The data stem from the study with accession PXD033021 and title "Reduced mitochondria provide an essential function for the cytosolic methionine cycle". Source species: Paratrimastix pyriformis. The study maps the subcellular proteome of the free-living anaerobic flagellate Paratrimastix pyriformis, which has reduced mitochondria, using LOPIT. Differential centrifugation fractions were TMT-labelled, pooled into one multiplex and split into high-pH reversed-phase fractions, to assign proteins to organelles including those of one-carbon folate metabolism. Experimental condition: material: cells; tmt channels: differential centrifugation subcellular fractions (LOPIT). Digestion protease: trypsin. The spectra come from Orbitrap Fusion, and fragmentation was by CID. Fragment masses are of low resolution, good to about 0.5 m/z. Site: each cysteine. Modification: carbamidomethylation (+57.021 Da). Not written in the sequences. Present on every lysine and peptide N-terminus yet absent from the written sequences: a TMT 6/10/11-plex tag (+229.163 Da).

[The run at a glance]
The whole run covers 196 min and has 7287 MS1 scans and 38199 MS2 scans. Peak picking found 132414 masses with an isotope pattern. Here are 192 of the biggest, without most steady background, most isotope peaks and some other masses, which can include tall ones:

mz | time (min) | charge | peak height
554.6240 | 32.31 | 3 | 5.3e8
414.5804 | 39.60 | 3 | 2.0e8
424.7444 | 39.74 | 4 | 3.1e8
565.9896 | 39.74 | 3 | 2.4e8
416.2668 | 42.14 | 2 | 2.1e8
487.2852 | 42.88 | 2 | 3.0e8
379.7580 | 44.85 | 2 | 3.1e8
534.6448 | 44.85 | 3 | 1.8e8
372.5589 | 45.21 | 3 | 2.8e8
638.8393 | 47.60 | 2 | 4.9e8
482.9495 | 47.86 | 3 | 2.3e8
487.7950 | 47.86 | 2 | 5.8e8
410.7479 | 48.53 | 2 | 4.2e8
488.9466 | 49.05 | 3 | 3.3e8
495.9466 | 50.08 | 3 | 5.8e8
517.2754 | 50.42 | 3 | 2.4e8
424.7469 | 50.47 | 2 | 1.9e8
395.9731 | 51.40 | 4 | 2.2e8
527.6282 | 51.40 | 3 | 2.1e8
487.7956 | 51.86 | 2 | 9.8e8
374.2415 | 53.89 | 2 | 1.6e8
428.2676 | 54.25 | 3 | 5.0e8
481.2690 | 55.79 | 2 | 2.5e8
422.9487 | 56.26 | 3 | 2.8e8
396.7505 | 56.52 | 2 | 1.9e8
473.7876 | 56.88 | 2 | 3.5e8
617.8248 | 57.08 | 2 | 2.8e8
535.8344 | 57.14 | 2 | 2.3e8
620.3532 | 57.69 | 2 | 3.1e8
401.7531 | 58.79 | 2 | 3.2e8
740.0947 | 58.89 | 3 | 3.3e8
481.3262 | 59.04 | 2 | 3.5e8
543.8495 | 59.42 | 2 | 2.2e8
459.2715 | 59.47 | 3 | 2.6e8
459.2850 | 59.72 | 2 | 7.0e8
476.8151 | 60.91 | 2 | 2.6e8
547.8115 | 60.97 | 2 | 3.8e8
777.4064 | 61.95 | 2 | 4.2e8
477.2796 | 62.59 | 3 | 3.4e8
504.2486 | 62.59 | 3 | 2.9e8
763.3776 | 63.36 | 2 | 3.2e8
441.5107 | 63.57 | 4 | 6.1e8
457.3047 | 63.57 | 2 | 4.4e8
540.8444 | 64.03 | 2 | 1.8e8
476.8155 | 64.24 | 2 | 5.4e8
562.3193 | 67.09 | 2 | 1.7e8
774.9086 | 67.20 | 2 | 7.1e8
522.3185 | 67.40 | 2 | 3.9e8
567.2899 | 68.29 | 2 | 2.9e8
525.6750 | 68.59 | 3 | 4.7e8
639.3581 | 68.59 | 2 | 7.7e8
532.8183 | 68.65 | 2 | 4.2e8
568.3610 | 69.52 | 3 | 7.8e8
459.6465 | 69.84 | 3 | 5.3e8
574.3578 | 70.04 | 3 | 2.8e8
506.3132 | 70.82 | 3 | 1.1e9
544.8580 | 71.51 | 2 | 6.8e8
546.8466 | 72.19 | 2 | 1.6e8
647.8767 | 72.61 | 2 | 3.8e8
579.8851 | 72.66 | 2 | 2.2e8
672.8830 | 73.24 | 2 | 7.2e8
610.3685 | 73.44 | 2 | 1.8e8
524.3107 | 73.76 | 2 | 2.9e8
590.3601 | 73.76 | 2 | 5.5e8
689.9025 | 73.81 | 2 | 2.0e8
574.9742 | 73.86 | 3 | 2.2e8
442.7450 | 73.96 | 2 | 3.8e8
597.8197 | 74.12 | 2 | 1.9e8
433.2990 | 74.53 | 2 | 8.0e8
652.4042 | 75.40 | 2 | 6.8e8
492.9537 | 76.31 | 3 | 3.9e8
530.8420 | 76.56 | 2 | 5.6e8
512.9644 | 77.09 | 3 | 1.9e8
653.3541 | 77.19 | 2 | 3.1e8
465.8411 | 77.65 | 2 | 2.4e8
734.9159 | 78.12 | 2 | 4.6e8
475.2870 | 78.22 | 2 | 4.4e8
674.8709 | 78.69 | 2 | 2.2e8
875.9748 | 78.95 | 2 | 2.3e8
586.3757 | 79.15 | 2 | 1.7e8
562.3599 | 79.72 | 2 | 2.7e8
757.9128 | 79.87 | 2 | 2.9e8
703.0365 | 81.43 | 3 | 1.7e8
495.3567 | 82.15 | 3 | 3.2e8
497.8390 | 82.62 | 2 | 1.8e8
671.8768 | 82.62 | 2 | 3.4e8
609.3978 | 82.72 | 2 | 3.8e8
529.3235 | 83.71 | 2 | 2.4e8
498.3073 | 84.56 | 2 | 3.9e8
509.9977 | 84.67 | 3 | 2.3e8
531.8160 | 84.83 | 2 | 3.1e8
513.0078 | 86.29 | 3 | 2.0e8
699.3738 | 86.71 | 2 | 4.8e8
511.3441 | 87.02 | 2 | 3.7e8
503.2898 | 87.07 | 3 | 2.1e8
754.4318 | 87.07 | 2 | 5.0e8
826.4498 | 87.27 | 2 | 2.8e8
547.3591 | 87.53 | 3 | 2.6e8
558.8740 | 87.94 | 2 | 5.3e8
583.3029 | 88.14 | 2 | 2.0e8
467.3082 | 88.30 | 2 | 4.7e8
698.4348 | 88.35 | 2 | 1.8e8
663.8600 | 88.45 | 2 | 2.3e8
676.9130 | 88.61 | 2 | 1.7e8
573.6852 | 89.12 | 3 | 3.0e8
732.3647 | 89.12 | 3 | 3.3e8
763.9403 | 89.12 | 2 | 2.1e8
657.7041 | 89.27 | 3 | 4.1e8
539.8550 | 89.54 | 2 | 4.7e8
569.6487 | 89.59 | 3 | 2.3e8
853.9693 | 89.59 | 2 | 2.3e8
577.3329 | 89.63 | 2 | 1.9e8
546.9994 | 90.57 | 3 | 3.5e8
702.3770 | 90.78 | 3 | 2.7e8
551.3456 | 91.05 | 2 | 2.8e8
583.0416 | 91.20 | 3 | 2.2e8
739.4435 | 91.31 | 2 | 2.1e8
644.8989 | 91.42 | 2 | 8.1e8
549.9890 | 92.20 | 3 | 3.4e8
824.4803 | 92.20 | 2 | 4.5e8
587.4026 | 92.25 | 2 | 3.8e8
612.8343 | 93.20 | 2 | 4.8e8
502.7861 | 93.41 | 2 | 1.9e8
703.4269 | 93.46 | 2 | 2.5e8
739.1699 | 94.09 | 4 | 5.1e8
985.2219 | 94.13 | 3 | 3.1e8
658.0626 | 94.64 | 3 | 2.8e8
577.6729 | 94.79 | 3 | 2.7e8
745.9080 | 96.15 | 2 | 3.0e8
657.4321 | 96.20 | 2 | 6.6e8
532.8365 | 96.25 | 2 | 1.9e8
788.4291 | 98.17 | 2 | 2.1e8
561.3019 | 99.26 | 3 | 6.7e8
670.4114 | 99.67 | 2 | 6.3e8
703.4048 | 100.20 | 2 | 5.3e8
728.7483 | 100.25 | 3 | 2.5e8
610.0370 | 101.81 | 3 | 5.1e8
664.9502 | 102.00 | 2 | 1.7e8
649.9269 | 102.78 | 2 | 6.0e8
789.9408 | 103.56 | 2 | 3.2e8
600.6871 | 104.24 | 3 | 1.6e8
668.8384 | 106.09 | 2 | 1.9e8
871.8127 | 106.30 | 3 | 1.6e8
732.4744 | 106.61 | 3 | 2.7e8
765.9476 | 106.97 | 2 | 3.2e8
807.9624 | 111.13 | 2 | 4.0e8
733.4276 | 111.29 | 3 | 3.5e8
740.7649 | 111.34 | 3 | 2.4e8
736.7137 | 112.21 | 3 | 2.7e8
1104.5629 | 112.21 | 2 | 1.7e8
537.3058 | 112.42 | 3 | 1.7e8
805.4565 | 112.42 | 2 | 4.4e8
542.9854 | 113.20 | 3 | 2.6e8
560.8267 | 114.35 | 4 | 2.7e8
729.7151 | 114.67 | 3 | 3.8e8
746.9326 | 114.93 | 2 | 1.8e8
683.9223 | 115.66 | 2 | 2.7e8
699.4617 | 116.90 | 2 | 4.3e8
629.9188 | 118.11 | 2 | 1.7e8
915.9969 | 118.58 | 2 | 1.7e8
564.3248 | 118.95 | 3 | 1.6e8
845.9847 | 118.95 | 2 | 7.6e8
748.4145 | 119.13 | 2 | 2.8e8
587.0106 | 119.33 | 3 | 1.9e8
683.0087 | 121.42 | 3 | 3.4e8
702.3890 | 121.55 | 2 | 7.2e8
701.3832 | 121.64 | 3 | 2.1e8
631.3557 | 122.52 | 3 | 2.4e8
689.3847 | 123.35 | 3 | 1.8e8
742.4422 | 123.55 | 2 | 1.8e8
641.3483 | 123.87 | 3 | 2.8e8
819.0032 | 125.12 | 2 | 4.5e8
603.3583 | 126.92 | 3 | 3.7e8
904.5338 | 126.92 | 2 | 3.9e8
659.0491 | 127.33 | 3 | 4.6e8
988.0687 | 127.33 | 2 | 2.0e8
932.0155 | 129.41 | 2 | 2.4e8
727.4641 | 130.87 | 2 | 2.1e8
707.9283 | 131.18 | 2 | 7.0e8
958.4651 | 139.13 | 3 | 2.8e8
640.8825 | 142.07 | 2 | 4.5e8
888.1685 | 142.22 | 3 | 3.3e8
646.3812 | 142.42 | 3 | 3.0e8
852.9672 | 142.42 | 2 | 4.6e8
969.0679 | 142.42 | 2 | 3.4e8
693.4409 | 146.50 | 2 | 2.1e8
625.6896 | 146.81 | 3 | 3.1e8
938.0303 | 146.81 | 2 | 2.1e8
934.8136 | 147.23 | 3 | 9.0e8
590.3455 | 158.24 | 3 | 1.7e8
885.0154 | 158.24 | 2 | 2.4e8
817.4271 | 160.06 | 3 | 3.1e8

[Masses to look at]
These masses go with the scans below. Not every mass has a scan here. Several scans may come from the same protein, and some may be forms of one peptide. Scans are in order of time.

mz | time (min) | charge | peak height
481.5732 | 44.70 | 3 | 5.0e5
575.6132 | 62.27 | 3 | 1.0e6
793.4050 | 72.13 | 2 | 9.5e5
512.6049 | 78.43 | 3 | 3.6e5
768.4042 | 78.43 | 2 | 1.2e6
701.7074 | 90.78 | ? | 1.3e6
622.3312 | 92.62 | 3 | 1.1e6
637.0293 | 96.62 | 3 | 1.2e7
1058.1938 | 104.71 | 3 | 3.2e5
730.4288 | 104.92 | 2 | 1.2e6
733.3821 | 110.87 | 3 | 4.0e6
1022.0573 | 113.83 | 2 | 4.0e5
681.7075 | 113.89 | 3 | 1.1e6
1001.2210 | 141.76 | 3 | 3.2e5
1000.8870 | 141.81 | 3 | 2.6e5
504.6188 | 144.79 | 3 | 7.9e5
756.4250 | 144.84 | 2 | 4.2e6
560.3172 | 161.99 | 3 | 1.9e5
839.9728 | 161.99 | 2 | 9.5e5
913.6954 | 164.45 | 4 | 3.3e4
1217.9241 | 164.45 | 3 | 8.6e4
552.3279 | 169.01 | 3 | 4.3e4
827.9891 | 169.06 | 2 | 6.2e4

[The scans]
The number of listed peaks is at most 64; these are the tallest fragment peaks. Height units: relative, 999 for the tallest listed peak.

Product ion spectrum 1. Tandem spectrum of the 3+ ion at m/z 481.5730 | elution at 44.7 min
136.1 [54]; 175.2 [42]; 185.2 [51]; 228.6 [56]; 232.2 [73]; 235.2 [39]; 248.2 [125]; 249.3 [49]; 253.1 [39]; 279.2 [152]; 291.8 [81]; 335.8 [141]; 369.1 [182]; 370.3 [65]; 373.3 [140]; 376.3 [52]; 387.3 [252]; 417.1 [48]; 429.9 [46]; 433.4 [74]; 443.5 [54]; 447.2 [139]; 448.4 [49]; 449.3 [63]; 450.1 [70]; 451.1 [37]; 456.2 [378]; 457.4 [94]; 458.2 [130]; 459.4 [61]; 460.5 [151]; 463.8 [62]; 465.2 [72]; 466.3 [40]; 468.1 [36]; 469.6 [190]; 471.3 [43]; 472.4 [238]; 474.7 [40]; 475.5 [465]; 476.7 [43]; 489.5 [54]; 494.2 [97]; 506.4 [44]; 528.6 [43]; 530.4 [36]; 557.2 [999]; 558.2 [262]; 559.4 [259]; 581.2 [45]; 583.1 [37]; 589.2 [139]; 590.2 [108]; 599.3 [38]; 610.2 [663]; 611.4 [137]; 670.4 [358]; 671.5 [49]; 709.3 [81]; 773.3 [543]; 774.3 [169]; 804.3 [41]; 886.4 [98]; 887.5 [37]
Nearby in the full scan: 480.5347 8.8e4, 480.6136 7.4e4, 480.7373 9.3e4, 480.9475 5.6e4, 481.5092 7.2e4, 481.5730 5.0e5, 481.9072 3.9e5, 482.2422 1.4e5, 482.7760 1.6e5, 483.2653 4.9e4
Putative peptide: GCYYITSHGR
Conf.: secure, 99%
Source protein: Fructose-1-phosphate kinase (PAPYR_2882, A0ABQ8UNA9)
Marked peaks: y5 = 557.2, b3 = 610.2, b4 = 773.3, parent-H2O³⁺ = 475.5, y4 = 456.2, y6 = 670.4, y5 13C = 558.2, b4²⁺ = 387.3, y3 = 369.1, b4 13C = 774.3, y5²⁺ = 279.2, y6²⁺ = 335.8, b2 = 447.2, b3 13C = 611.4, b5 = 886.4, b6²⁺ = 494.2, y4 13C = 457.4, y2 = 232.2, y3 13C = 370.3, y4²⁺ = 228.6, imm. Y = 136.1, y6 13C = 671.5, y7²⁺ = 417.1, y1 = 175.2, b5 13C = 887.5

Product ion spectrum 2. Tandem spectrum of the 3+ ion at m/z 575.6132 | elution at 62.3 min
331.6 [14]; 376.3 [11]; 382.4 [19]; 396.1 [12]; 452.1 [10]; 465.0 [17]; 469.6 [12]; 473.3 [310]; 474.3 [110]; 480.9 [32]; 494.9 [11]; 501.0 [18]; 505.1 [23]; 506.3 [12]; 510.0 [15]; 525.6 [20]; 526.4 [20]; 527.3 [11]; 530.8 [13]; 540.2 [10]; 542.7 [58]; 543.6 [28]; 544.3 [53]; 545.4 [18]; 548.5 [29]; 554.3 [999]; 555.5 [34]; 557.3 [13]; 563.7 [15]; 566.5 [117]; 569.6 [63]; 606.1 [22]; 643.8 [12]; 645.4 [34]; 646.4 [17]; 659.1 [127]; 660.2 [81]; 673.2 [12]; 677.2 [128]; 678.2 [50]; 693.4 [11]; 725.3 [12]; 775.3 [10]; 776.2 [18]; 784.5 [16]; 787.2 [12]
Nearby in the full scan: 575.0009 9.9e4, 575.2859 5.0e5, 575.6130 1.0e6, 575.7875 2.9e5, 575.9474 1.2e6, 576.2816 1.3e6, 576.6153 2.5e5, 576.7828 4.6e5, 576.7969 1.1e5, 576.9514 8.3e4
Putative peptide: RFEEM[Oxidation]NFSYTR
Conf.: probable, 90%
Source protein: methionine--tRNA ligase (PAPYR_783, A0ABQ8UUG6)
Marked peaks: parent-H2O³⁺ = 569.6, b3-NH3 = 645.4, b3-NH3 13C = 646.4

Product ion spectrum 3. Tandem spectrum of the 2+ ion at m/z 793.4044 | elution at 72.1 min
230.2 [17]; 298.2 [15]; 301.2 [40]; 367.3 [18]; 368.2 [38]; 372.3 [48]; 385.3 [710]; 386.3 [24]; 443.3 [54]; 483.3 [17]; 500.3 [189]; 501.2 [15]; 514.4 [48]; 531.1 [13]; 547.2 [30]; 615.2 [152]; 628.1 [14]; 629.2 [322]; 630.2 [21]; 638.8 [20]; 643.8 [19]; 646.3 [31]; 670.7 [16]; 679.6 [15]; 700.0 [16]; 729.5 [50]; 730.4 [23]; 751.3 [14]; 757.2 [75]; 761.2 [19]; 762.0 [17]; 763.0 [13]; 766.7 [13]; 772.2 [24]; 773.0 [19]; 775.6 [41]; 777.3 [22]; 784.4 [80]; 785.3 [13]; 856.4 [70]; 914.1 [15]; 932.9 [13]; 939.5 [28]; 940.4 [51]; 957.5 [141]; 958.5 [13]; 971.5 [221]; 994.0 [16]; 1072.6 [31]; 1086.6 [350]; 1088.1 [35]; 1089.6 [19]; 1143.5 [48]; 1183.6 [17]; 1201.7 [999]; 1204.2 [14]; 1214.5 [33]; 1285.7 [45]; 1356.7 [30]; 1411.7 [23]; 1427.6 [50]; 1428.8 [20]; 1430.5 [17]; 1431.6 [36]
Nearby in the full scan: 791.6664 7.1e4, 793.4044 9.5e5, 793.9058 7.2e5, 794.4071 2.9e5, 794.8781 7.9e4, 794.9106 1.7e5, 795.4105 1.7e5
Putative peptide: AAAADQVDDDPLR
Conf.: secure, 99%
Source protein: tRNA-dihydrouridine(47) synthase [NAD(P)(+)] (PAPYR_9783, A0ABQ8UD54)
Marked peaks: b10 = 1201.7, y3 = 385.3, b9 = 1086.6, b5 = 629.2, b8 = 971.5, y4 = 500.3, y5 = 615.2, y8 = 957.5, parent-H2O²⁺ = 784.4, b6 = 757.2, b7 = 856.4, b3 = 443.3, y8-NH3 = 940.4, a6 = 729.5, b4 = 514.4, b2 = 372.3, y10 = 1143.5, y12 = 1285.7, b1 = 301.2, y3-NH3 = 368.2, y11 = 1214.5, y8-H2O = 939.5, y3 13C = 386.3, b12 = 1411.7, b5 13C = 630.2, y4 13C = 501.2, y8 13C = 958.5

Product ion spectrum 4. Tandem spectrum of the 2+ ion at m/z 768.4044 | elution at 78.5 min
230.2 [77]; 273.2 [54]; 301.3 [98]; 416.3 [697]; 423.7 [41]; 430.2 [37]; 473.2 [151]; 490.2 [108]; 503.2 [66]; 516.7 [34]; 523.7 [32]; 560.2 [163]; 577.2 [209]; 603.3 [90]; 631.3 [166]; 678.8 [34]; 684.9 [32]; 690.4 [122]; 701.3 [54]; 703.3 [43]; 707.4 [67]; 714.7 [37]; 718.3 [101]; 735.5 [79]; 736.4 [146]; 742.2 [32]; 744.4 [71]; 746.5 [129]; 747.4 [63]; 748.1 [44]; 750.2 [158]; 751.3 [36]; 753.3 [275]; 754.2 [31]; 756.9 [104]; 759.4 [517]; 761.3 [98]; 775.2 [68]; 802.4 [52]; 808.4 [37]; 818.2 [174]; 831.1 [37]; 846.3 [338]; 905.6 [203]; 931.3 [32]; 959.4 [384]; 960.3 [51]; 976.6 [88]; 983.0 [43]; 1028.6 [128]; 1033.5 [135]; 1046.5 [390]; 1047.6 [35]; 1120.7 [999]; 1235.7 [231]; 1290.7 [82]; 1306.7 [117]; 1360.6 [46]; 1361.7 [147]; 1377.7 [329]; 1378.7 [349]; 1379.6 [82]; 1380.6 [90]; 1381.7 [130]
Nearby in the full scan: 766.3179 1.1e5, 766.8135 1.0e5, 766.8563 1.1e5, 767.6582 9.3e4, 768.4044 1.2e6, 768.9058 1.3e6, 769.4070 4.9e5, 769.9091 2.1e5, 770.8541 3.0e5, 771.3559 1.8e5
Putative peptide: ADSGASGAISPFAR
Conf.: secure, 99%
Source protein: Conditioned medium factor receptor 1 (PAPYR_8008, A0ABQ8UBP1)
Marked peaks: y12 = 1120.7, b2 = 416.3, parent-H2O²⁺ = 759.4, b10 = 1046.5, b9 = 959.4, b8 = 846.3, y13 = 1235.7, y5 = 577.2, y9 = 905.6, y8 = 818.2, b5 = 631.3, b4 = 560.2, y4-NH3 = 473.2, b13 = 1361.7, y11 = 1033.5, b10-H2O = 1028.6, y6 = 690.4, y4 = 490.2, b6 = 718.3, b1 = 301.3, y7 = 761.3, a5 = 603.3, y10 = 976.6, b12 = 1290.7, y7-NH3 = 744.4, b7 = 775.2, b3 = 503.2, b6-NH3 = 701.3, a1 = 273.2, b9 13C = 960.3, b10 13C = 1047.6

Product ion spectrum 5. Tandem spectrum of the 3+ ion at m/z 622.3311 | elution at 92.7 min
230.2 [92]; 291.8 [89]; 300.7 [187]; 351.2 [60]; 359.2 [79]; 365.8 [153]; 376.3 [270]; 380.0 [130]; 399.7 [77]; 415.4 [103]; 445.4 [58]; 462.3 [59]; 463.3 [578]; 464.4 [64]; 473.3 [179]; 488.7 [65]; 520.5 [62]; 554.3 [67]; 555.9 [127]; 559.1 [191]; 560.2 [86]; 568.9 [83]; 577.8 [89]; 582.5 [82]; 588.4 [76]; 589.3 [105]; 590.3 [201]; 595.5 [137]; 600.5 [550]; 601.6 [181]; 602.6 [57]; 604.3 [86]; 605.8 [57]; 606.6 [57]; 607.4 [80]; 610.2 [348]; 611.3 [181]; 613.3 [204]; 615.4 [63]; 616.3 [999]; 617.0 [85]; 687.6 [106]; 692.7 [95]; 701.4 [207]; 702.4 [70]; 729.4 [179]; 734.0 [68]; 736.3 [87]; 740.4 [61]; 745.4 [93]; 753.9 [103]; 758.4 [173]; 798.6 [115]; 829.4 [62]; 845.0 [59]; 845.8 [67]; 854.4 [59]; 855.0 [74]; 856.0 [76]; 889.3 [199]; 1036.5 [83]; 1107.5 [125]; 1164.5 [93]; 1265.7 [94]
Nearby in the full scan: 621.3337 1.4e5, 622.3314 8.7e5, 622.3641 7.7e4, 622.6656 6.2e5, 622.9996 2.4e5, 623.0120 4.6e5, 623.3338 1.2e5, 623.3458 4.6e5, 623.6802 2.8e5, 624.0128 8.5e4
Putative peptide: EWALCFAGTHSK
Conf.: secure, 99%
Source protein: Conditioned medium factor receptor 1 (PAPYR_8008, A0ABQ8UBP1)
Marked peaks: b3 = 616.3, y2 = 463.3, y3 = 600.5, y1 = 376.3, y4 = 701.4, b5 = 889.3, y3²⁺ = 300.7, y3 13C = 601.6, b4 = 729.4, y5 = 758.4, y5²⁺ or y8³⁺ = 380.0, b7 = 1107.5, y11²⁺ = 753.9, y6²⁺ = 415.4, b9 = 1265.7, b8 = 1164.5, b11²⁺ = 745.4, b11-H2O²⁺ = 736.3, y8²⁺ = 568.9, b6 = 1036.5, a3 = 588.4, y4 13C = 702.4, b7²⁺ = 554.3, y7²⁺ = 488.7, y2 13C = 464.4, y6 = 829.4, y5-H2O = 740.4, y4²⁺ = 351.2

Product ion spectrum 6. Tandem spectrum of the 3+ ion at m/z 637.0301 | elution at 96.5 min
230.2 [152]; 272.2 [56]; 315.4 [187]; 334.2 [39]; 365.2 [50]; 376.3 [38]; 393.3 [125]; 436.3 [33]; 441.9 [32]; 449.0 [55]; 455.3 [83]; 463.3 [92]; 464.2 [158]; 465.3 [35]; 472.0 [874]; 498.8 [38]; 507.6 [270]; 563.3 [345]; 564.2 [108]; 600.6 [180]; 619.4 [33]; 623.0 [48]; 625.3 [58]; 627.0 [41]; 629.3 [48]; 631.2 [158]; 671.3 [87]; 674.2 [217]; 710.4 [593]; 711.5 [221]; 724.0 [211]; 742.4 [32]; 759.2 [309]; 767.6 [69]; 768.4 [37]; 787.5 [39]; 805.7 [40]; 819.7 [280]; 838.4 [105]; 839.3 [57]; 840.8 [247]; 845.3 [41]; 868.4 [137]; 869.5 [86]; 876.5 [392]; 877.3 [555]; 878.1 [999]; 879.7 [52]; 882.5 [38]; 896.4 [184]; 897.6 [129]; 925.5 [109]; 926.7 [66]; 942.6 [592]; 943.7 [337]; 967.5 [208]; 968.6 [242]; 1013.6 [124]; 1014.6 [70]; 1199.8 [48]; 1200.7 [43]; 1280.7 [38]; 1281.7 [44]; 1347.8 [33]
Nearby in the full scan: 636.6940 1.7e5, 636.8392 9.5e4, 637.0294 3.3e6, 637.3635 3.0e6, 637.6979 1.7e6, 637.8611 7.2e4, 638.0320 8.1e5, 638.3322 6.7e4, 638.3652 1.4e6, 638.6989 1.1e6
Putative peptide: YAVFWAPSEKPR
Conf.: secure, 99%
Source protein: methionine--tRNA ligase (PAPYR_783, A0ABQ8UUG6)
Marked peaks: y6²⁺ = 472.0, b4 = 710.4, y6 = 942.6, b3 = 563.3, y6 13C = 943.7, y11²⁺ = 759.2, b10²⁺ = 819.7, y7²⁺ = 507.6, b4 13C = 711.5, y9²⁺ = 674.2, b6 = 967.5, y3²⁺ = 315.4, b5 = 896.4, y8²⁺ = 600.6, b2 = 464.2, parent-H2O³⁺ = 631.2, a5 or b11²⁺ = 868.4, b5 13C = 897.6, b1 = 393.3, y7 = 1013.6, y6-NH3 = 925.5, b3 13C = 564.2, y6-NH3²⁺ or y6-H2O²⁺ = 463.3, y7 13C = 1014.6, y2 = 272.2, a1 = 365.2, y3 = 629.3, y8 = 1199.8, y8 13C = 1200.7, y5 = 845.3, b9 = 1280.7, b2 13C = 465.3, a2 = 436.3

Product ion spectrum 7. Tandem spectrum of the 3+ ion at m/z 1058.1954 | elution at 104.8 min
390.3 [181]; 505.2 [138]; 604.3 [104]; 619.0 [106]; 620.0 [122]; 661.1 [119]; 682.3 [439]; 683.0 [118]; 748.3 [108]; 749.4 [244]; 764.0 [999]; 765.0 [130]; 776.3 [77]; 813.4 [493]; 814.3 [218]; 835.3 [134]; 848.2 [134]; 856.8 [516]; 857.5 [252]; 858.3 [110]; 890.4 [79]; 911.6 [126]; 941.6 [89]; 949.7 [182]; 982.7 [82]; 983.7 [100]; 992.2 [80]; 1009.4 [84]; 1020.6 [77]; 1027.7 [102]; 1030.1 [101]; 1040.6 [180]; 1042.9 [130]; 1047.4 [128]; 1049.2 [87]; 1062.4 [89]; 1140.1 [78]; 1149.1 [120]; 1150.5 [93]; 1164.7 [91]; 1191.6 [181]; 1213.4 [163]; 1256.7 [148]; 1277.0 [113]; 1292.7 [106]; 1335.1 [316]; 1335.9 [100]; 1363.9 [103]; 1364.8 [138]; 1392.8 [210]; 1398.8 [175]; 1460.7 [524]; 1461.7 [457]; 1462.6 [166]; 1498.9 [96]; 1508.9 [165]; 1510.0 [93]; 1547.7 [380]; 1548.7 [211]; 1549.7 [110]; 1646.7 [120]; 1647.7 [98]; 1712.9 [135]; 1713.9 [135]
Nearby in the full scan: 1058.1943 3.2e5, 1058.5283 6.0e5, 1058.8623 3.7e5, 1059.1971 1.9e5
Putative peptide: FGARPPPSPVQYVSPATEWQQDDQSR
Conf.: secure, 99%
Source protein: RNA helicase (PAPYR_5201, A0ABQ8UI66)
Marked peaks: b12²⁺ = 764.0, y12 = 1460.7, b14²⁺ = 856.8, b13²⁺ = 813.4, y12 13C = 1461.7, y11²⁺ or b11²⁺ = 682.3, y13 = 1547.7, y23²⁺ or b22²⁺ = 1335.1, y13 13C = 1548.7, y9 = 1191.6, y3 = 390.3, y25²⁺ = 1398.8, b12-H2O = 1508.9, b20²⁺ = 1213.4, y22²⁺ = 1256.7, y4 = 505.2, b14 13C = 1713.9, b14 = 1712.9, b14-H2O²⁺ = 848.2, y14 = 1646.7, b19²⁺ = 1149.1, y6 = 748.3, y10 = 1292.7, b11 = 1363.9, y14 13C = 1647.7, a12 = 1498.9, b12-H2O 13C = 1510.0, y8 = 1062.4, b17-H2O²⁺ = 982.7, y23³⁺ = 890.4, b19-H2O²⁺ = 1140.1

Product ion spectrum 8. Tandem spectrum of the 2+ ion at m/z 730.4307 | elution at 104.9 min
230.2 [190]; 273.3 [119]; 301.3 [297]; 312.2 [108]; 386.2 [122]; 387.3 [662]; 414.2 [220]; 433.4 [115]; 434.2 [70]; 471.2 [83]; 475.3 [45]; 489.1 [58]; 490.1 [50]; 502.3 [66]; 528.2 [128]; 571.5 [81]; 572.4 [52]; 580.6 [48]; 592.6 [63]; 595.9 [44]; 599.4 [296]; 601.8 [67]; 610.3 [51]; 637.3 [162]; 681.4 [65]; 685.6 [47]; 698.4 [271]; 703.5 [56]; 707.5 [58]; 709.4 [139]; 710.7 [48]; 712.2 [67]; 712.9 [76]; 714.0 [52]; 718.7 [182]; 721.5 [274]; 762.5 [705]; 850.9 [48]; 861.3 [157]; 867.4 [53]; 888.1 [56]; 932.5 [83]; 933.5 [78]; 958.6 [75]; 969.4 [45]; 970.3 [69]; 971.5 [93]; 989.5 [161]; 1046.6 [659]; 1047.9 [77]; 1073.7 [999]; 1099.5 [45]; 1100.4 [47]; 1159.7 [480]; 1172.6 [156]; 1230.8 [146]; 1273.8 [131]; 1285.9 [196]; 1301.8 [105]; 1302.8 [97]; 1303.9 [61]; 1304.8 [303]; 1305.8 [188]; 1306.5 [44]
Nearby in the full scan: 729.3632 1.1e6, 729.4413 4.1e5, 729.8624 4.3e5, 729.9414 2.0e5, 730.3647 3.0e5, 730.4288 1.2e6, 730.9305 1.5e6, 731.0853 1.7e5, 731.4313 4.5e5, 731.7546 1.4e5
Putative peptide: AIGGAYPVDVLR
Conf.: secure, 99%
Source protein: methionine--tRNA ligase (PAPYR_783, A0ABQ8UUG6)
Marked peaks: b9 = 1073.7, b6 = 762.5, y3 = 387.3, y10 = 1046.6, y11 = 1159.7, b1 = 301.3, b5 = 599.4, parent-H2O²⁺ = 721.5, y6 = 698.4, b2 = 414.2, b11 = 1285.9, y9 = 989.5, y7 = 861.3, b10 = 1172.6, b4 = 528.2, a2 = 386.2, a1 = 273.3, y9-H2O = 971.5, y8 = 932.5, b3 = 471.2, a5 or y11-H2O²⁺ = 571.5, b8 = 958.6, y4 = 502.3, y6-NH3 = 681.4, y11²⁺ = 580.6

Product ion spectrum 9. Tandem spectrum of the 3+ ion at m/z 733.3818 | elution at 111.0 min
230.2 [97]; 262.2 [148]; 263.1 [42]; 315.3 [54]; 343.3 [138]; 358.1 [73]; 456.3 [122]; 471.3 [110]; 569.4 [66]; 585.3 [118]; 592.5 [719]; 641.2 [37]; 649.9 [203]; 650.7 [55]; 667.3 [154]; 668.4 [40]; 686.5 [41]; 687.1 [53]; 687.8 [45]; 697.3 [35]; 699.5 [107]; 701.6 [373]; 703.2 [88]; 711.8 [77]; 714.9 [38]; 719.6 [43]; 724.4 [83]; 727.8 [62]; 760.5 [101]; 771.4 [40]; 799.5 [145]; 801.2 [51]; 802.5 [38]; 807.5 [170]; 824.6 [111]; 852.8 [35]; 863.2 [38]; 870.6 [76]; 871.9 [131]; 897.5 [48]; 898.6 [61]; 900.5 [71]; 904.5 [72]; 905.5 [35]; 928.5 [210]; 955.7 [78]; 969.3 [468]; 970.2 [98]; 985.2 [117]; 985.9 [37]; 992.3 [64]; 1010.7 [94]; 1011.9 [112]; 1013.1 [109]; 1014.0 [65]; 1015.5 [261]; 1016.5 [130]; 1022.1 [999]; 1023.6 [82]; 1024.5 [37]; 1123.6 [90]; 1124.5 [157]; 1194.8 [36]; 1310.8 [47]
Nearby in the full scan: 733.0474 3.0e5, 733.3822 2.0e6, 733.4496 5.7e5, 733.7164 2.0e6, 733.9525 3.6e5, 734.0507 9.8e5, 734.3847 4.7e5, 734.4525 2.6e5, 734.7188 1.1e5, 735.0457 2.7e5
Putative peptide: LLEWEDKFQCESR
Conf.: secure, 99%
Source protein: methionine--tRNA ligase (PAPYR_783, A0ABQ8UUG6)
Marked peaks: y7²⁺ = 592.5, b11²⁺ = 969.3, b6 = 1015.5, y12²⁺ = 928.5, y8²⁺ = 649.9, y10²⁺ = 807.5, y2 = 262.2, b1 = 343.3, y11²⁺ = 871.9, b6 13C = 1016.5, b2 = 456.3, b3 = 585.3, b9²⁺ = 824.6, b8²⁺ = 760.5, b10²⁺ = 904.5, b5 = 900.5, a1 = 315.3, b7²⁺ = 687.1, b4 = 771.4

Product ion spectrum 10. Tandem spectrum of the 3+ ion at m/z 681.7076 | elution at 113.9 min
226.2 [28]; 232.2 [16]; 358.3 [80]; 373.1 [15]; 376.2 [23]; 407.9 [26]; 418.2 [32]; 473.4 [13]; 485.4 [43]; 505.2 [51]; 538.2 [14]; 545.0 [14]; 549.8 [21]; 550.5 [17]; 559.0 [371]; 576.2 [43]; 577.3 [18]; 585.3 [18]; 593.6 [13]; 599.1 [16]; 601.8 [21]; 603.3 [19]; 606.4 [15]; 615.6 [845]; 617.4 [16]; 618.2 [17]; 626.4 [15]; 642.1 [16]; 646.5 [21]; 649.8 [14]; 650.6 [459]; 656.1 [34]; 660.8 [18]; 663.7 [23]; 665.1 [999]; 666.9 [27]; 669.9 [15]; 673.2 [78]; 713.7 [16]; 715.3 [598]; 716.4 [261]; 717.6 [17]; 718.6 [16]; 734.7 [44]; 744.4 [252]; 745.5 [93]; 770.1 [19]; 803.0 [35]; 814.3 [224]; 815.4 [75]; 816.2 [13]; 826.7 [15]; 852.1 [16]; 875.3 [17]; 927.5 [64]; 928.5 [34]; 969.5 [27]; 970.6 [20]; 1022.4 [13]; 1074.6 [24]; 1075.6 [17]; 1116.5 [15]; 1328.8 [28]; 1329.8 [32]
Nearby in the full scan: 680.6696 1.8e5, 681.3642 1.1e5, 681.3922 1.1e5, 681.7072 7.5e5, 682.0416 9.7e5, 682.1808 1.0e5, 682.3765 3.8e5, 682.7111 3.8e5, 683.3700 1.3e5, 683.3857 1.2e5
Putative peptide: GTSTPAPQFIVPISADGR
Conf.: secure, 99%
Source protein: Processing peptidase alpha subunit (PAPYR_7885, A0ABQ8UBV4)
Marked peaks: b11²⁺ = 665.1, b10²⁺ = 615.6, y7 = 715.3, y12²⁺ = 650.6, b9²⁺ = 559.0, y7 13C = 716.4, b6 = 744.4, y8 = 814.3, b6 13C = 745.5, y7²⁺ = 358.3, b5 = 673.2, y8 13C = 815.4, y9 = 927.5, y5 = 505.2, b4 = 576.2, y9 13C = 928.5, y4 = 418.2, b11 = 1328.8, b8 = 969.5, y8²⁺ = 407.9, y10 = 1074.6, b9-H2O²⁺ = 549.8, y11²⁺ = 601.8, b8 13C = 970.6, b4 13C = 577.3, y10 13C = 1075.6, b9 = 1116.5

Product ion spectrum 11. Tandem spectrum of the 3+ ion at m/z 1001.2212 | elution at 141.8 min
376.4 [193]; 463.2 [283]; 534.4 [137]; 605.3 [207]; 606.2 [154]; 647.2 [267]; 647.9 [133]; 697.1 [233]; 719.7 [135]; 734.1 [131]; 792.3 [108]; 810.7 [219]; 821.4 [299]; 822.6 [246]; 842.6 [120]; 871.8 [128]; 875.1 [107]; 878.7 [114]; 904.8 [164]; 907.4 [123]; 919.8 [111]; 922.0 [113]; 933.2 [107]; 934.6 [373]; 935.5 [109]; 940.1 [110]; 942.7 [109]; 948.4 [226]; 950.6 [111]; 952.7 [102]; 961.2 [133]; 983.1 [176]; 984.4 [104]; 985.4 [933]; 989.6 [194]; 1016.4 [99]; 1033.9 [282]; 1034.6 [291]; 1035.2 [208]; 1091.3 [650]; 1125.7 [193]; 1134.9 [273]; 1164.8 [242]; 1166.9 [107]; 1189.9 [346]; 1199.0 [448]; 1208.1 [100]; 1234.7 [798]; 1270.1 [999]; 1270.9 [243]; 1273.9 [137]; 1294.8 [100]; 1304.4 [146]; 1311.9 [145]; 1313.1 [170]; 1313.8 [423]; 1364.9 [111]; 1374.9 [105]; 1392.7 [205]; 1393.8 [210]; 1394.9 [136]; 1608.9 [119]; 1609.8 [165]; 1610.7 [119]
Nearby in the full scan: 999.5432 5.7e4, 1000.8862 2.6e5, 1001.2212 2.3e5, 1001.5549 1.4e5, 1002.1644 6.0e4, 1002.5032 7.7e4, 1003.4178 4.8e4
Putative peptide: HWIASLAGVEVPSEYVVISEAASK picked at isotope +1
Conf.: secure, 99%
Source protein: methionine--tRNA ligase (PAPYR_783, A0ABQ8UUG6)
Marked peaks: b22²⁺ = 1270.1, b20²⁺ = 1199.0, y7 = 934.6, b20-H2O²⁺ = 1189.9, y6 = 821.4, y2 = 463.2, b17²⁺ = 1033.9, b9 = 1164.8, b11²⁺ = 697.1, b11 13C = 1393.8, y4 = 605.3, b11 = 1392.7, b23²⁺ = 1313.1, y3 = 534.4, y13 = 1608.9, y7 13C = 935.5

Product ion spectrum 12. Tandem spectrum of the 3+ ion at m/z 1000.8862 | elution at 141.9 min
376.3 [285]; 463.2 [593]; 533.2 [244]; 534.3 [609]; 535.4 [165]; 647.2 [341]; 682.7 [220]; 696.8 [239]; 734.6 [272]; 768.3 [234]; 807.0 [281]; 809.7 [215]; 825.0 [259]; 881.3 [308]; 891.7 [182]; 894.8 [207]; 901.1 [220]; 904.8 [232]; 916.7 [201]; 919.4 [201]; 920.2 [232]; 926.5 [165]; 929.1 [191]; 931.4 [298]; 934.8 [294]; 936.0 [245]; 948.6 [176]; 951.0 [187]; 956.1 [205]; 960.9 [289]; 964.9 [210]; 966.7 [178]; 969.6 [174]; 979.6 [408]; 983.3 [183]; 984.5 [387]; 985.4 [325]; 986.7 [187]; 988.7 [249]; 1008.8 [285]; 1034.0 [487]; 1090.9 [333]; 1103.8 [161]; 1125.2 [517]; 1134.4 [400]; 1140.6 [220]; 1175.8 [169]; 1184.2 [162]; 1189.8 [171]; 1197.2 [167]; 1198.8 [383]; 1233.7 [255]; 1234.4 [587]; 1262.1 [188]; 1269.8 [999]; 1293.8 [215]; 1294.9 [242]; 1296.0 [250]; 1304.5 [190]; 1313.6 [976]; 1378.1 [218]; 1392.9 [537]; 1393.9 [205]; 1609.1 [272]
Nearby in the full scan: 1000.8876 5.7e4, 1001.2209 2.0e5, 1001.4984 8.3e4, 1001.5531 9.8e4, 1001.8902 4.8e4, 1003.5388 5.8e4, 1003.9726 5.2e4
Putative peptide: HWIASLAGVEVPSEYVVISEAASK
Conf.: secure, 99%
Source protein: methionine--tRNA ligase (PAPYR_783, A0ABQ8UUG6)
Marked peaks: b22²⁺ = 1269.8, b23²⁺ = 1313.6, y3 = 534.3, y2 = 463.2, b21²⁺ = 1234.4, b11 = 1392.9, b19-H2O²⁺ = 1125.2, y8 or b17²⁺ = 1034.0, b19²⁺ = 1134.4, b16²⁺ = 984.5, b20²⁺ = 1198.8, b18²⁺ = 1090.9, y7 = 934.8, y1 = 376.3, b7 = 1008.8, y5 = 734.6, y13 = 1609.1, y10 = 1296.0, b10 = 1293.8, b11 13C = 1393.9, y7-H2O = 916.7, y15²⁺ = 919.4, b23-H2O²⁺ = 1304.5, b20-H2O²⁺ = 1189.8

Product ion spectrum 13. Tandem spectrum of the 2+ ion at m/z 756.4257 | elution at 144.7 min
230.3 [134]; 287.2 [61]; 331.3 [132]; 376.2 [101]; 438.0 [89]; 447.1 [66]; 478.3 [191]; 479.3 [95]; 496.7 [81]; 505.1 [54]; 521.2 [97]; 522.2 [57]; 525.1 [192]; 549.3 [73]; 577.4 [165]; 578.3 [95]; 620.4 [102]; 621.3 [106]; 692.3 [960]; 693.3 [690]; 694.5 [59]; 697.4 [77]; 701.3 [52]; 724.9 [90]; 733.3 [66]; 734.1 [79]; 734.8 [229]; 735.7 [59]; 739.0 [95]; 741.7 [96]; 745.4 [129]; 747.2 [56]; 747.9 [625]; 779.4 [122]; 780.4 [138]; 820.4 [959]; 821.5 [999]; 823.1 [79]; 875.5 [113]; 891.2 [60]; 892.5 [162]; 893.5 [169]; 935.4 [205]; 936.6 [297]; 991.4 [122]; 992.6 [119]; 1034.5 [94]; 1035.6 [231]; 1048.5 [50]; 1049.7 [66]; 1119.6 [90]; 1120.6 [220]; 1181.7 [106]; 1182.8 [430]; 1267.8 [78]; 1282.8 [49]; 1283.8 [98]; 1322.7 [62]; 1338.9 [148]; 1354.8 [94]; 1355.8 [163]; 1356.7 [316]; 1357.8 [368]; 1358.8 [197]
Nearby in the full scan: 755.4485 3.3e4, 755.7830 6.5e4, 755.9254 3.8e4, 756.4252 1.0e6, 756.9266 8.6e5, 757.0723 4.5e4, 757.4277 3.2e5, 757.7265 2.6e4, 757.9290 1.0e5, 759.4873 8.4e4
Putative peptide: TFVDSIVGAFAR
Conf.: secure, 99%
Source protein: methionine--tRNA ligase (PAPYR_783, A0ABQ8UUG6)
Marked peaks: b4 = 692.3, y8 = 820.4, parent-H2O²⁺ = 747.9, y9 = 935.4, b2 = 478.3, b3 = 577.4, b6 = 892.5, b1 = 331.3, b5 = 779.4, b7 = 991.4, y11 = 1181.7, y6 = 620.4, y3-NH3 = 376.2, y5 = 521.2, y10 = 1034.5, b9 = 1119.6, a3 = 549.3, b8 = 1048.5

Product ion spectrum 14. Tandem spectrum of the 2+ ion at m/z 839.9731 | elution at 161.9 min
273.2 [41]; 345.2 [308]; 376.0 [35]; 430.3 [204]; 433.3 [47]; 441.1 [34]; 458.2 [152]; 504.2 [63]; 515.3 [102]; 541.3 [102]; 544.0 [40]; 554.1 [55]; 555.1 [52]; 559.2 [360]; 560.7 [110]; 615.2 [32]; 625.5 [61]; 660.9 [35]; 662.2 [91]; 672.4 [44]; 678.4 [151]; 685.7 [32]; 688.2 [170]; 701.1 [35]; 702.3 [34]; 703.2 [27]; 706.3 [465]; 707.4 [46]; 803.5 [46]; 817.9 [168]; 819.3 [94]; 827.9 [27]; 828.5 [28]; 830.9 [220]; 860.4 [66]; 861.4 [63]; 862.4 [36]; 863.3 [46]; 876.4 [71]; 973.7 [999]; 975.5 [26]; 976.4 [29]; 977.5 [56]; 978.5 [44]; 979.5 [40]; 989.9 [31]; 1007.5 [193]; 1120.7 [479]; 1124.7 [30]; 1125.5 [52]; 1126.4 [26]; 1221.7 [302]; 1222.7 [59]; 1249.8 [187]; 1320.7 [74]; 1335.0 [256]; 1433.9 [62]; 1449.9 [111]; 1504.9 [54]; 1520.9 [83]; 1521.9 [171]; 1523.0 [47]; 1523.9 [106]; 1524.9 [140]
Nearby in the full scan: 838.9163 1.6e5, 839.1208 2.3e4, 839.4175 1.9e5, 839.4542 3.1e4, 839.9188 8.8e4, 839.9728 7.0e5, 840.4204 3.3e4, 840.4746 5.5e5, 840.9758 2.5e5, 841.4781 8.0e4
Putative peptide: DLTFPGFLEALAR
Conf.: secure, 99%
Source protein: Centrosomal protein of 44 kDa (PAPYR_4706, A0ABQ8UJJ3)
Marked peaks: y9 = 973.7, y10 = 1120.7, b4 = 706.3, y5 or b3 = 559.2, b1 = 345.2, y11 = 1221.7, y12 = 1335.0, parent-H2O²⁺ = 830.9, y4 or a2 = 430.3, b7 = 1007.5, b9 = 1249.8, b4-H2O = 688.2, b2 = 458.2, a4 = 678.4, y10²⁺ = 560.7, b3-H2O or y5-H2O = 541.3, y7 = 819.3, b10 = 1320.7, y8 = 876.4, b6 = 860.4, b11 = 1433.9, y11 13C = 1222.7, b12 = 1504.9, b5 = 803.5, b4 13C = 707.4, y6 = 672.4

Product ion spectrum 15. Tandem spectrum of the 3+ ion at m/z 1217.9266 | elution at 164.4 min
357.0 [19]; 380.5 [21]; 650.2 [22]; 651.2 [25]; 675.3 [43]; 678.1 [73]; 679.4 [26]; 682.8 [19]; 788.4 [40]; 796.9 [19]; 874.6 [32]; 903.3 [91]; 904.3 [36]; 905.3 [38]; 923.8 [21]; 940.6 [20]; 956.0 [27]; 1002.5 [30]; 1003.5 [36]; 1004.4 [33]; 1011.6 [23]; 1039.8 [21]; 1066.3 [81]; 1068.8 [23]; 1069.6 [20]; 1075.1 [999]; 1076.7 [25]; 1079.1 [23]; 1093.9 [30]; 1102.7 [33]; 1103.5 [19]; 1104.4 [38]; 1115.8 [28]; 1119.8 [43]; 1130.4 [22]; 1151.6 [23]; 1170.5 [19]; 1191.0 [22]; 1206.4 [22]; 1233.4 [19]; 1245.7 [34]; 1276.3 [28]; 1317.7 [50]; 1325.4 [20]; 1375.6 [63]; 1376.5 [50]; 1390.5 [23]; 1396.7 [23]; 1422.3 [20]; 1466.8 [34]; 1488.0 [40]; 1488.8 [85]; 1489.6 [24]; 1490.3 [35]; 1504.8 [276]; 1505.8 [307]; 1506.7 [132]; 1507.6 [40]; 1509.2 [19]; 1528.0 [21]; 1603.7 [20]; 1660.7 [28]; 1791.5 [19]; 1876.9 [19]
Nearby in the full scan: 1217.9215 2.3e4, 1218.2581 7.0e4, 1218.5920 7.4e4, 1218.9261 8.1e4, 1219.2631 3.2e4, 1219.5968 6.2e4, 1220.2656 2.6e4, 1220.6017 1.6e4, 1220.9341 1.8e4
Putative peptide: YDGIPVEVSGEEPPDPFQSFTEVDLGESLNR
Conf.: probable, 90%
Source protein: RNA helicase (PAPYR_5201, A0ABQ8UI66)
Marked peaks: b12 13C = 1505.8, b12 = 1504.8, y8 = 903.3, b25²⁺ = 1488.8, y19-NH3²⁺ = 1066.3, y6 = 675.3, y27²⁺ = 1488.0, y7 = 788.4, y8 13C = 904.3, b7 = 1003.5, y13 = 1466.8, b8 = 1102.7, b6 = 874.6, y9 = 1002.5, b16²⁺ = 956.0

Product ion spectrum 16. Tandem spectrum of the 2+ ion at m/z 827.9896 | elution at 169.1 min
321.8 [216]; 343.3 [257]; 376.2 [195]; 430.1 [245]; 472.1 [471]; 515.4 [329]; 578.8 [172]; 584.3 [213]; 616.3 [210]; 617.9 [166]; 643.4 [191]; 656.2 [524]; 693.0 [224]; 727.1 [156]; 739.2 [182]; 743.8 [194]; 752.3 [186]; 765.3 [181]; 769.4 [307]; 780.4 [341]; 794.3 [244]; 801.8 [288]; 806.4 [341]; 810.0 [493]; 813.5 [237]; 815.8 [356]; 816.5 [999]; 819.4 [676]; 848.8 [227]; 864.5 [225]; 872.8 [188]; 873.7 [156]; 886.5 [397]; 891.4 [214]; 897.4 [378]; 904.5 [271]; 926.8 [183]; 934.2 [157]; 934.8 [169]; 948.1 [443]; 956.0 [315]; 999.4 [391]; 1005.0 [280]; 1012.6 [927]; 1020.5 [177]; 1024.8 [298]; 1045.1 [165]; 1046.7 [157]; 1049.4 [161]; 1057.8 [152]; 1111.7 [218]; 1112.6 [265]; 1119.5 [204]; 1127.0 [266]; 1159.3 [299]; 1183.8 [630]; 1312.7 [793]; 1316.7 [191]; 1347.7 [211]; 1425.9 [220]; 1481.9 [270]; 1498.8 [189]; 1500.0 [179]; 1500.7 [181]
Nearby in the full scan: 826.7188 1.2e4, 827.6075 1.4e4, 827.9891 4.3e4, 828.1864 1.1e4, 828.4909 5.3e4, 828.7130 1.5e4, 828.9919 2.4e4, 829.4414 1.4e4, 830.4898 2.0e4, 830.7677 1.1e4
Putative peptide: LEAILNEVANLAR
Conf.: secure, 99%
Source protein: Uncharacterized protein (PAPYR_8889, A0ABQ8U9S1)
Marked peaks: b7 = 1012.6, y12 = 1312.7, parent-H2O²⁺ = 819.4, y11 = 1183.8, b4 = 656.2, b2 = 472.1, y8 = 886.5, y9 = 999.4, a3 = 515.4, b5 = 769.4, y10 = 1112.6, b1 = 343.3, b8 = 1111.7, y6 = 643.4

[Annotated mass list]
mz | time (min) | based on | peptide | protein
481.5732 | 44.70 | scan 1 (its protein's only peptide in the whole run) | GCYYITSHGR | Fructose-1-phosphate kinase (A0ABQ8UNA9) (rests on one peptide)
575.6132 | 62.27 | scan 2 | RFEEM[Oxidation]NFSYTR | methionine--tRNA ligase (A0ABQ8UUG6)
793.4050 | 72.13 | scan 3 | AAAADQVDDDPLR | tRNA-dihydrouridine(47) synthase [NAD(P)(+)] (A0ABQ8UD54)
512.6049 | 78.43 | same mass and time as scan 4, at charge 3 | ADSGASGAISPFAR | Conditioned medium factor receptor 1 (A0ABQ8UBP1)
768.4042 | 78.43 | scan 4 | ADSGASGAISPFAR | Conditioned medium factor receptor 1 (A0ABQ8UBP1)
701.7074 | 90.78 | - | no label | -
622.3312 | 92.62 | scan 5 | EWALCFAGTHSK | Conditioned medium factor receptor 1 (A0ABQ8UBP1)
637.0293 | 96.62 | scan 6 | YAVFWAPSEKPR | methionine--tRNA ligase (A0ABQ8UUG6)
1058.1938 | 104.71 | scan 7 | FGARPPPSPVQYVSPATEWQQDDQSR | RNA helicase (A0ABQ8UI66)
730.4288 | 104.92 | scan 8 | AIGGAYPVDVLR | methionine--tRNA ligase (A0ABQ8UUG6)
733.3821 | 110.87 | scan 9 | LLEWEDKFQCESR | methionine--tRNA ligase (A0ABQ8UUG6)
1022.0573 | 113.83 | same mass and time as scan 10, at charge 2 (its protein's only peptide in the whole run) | GTSTPAPQFIVPISADGR | Processing peptidase alpha subunit (A0ABQ8UBV4) (rests on one peptide)
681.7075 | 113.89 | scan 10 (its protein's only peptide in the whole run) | GTSTPAPQFIVPISADGR | Processing peptidase alpha subunit (A0ABQ8UBV4) (rests on one peptide)
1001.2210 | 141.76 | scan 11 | HWIASLAGVEVPSEYVVISEAASK picked at isotope +1 | methionine--tRNA ligase (A0ABQ8UUG6)
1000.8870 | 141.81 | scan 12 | HWIASLAGVEVPSEYVVISEAASK | methionine--tRNA ligase (A0ABQ8UUG6)
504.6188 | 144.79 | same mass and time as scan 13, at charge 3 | TFVDSIVGAFAR | methionine--tRNA ligase (A0ABQ8UUG6)
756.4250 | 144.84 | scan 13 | TFVDSIVGAFAR | methionine--tRNA ligase (A0ABQ8UUG6)
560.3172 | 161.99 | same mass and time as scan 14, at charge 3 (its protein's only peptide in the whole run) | DLTFPGFLEALAR | Centrosomal protein of 44 kDa (A0ABQ8UJJ3) (rests on one peptide)
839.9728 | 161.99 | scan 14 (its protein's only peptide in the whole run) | DLTFPGFLEALAR | Centrosomal protein of 44 kDa (A0ABQ8UJJ3) (rests on one peptide)
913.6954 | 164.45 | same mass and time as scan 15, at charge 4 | YDGIPVEVSGEEPPDPFQSFTEVDLGESLNR | RNA helicase (A0ABQ8UI66)
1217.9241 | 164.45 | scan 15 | YDGIPVEVSGEEPPDPFQSFTEVDLGESLNR | RNA helicase (A0ABQ8UI66)
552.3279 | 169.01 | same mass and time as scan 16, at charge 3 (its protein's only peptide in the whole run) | LEAILNEVANLAR | Uncharacterized protein (A0ABQ8U9S1) (rests on one peptide)
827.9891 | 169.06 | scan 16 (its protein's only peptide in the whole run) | LEAILNEVANLAR | Uncharacterized protein (A0ABQ8U9S1) (rests on one peptide)

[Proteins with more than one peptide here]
- Scans 2, 6, 8, 9, 11, 12 and 13: 6 peptides of methionine--tRNA ligase (PAPYR_783, A0ABQ8UUG6). These scans cover residues 877-913, 1002-1013, 1087-1109 and 1378-1389 of its 1646 residues.
- Scans 4 and 5: 2 peptides of Conditioned medium factor receptor 1 (PAPYR_8008, A0ABQ8UBP1). These scans cover residues 384-409 of its 452 residues.
- Scans 7 and 15: 2 peptides of RNA helicase (PAPYR_5201, A0ABQ8UI66). These scans cover residues 150-180 and 621-646 of its 690 residues.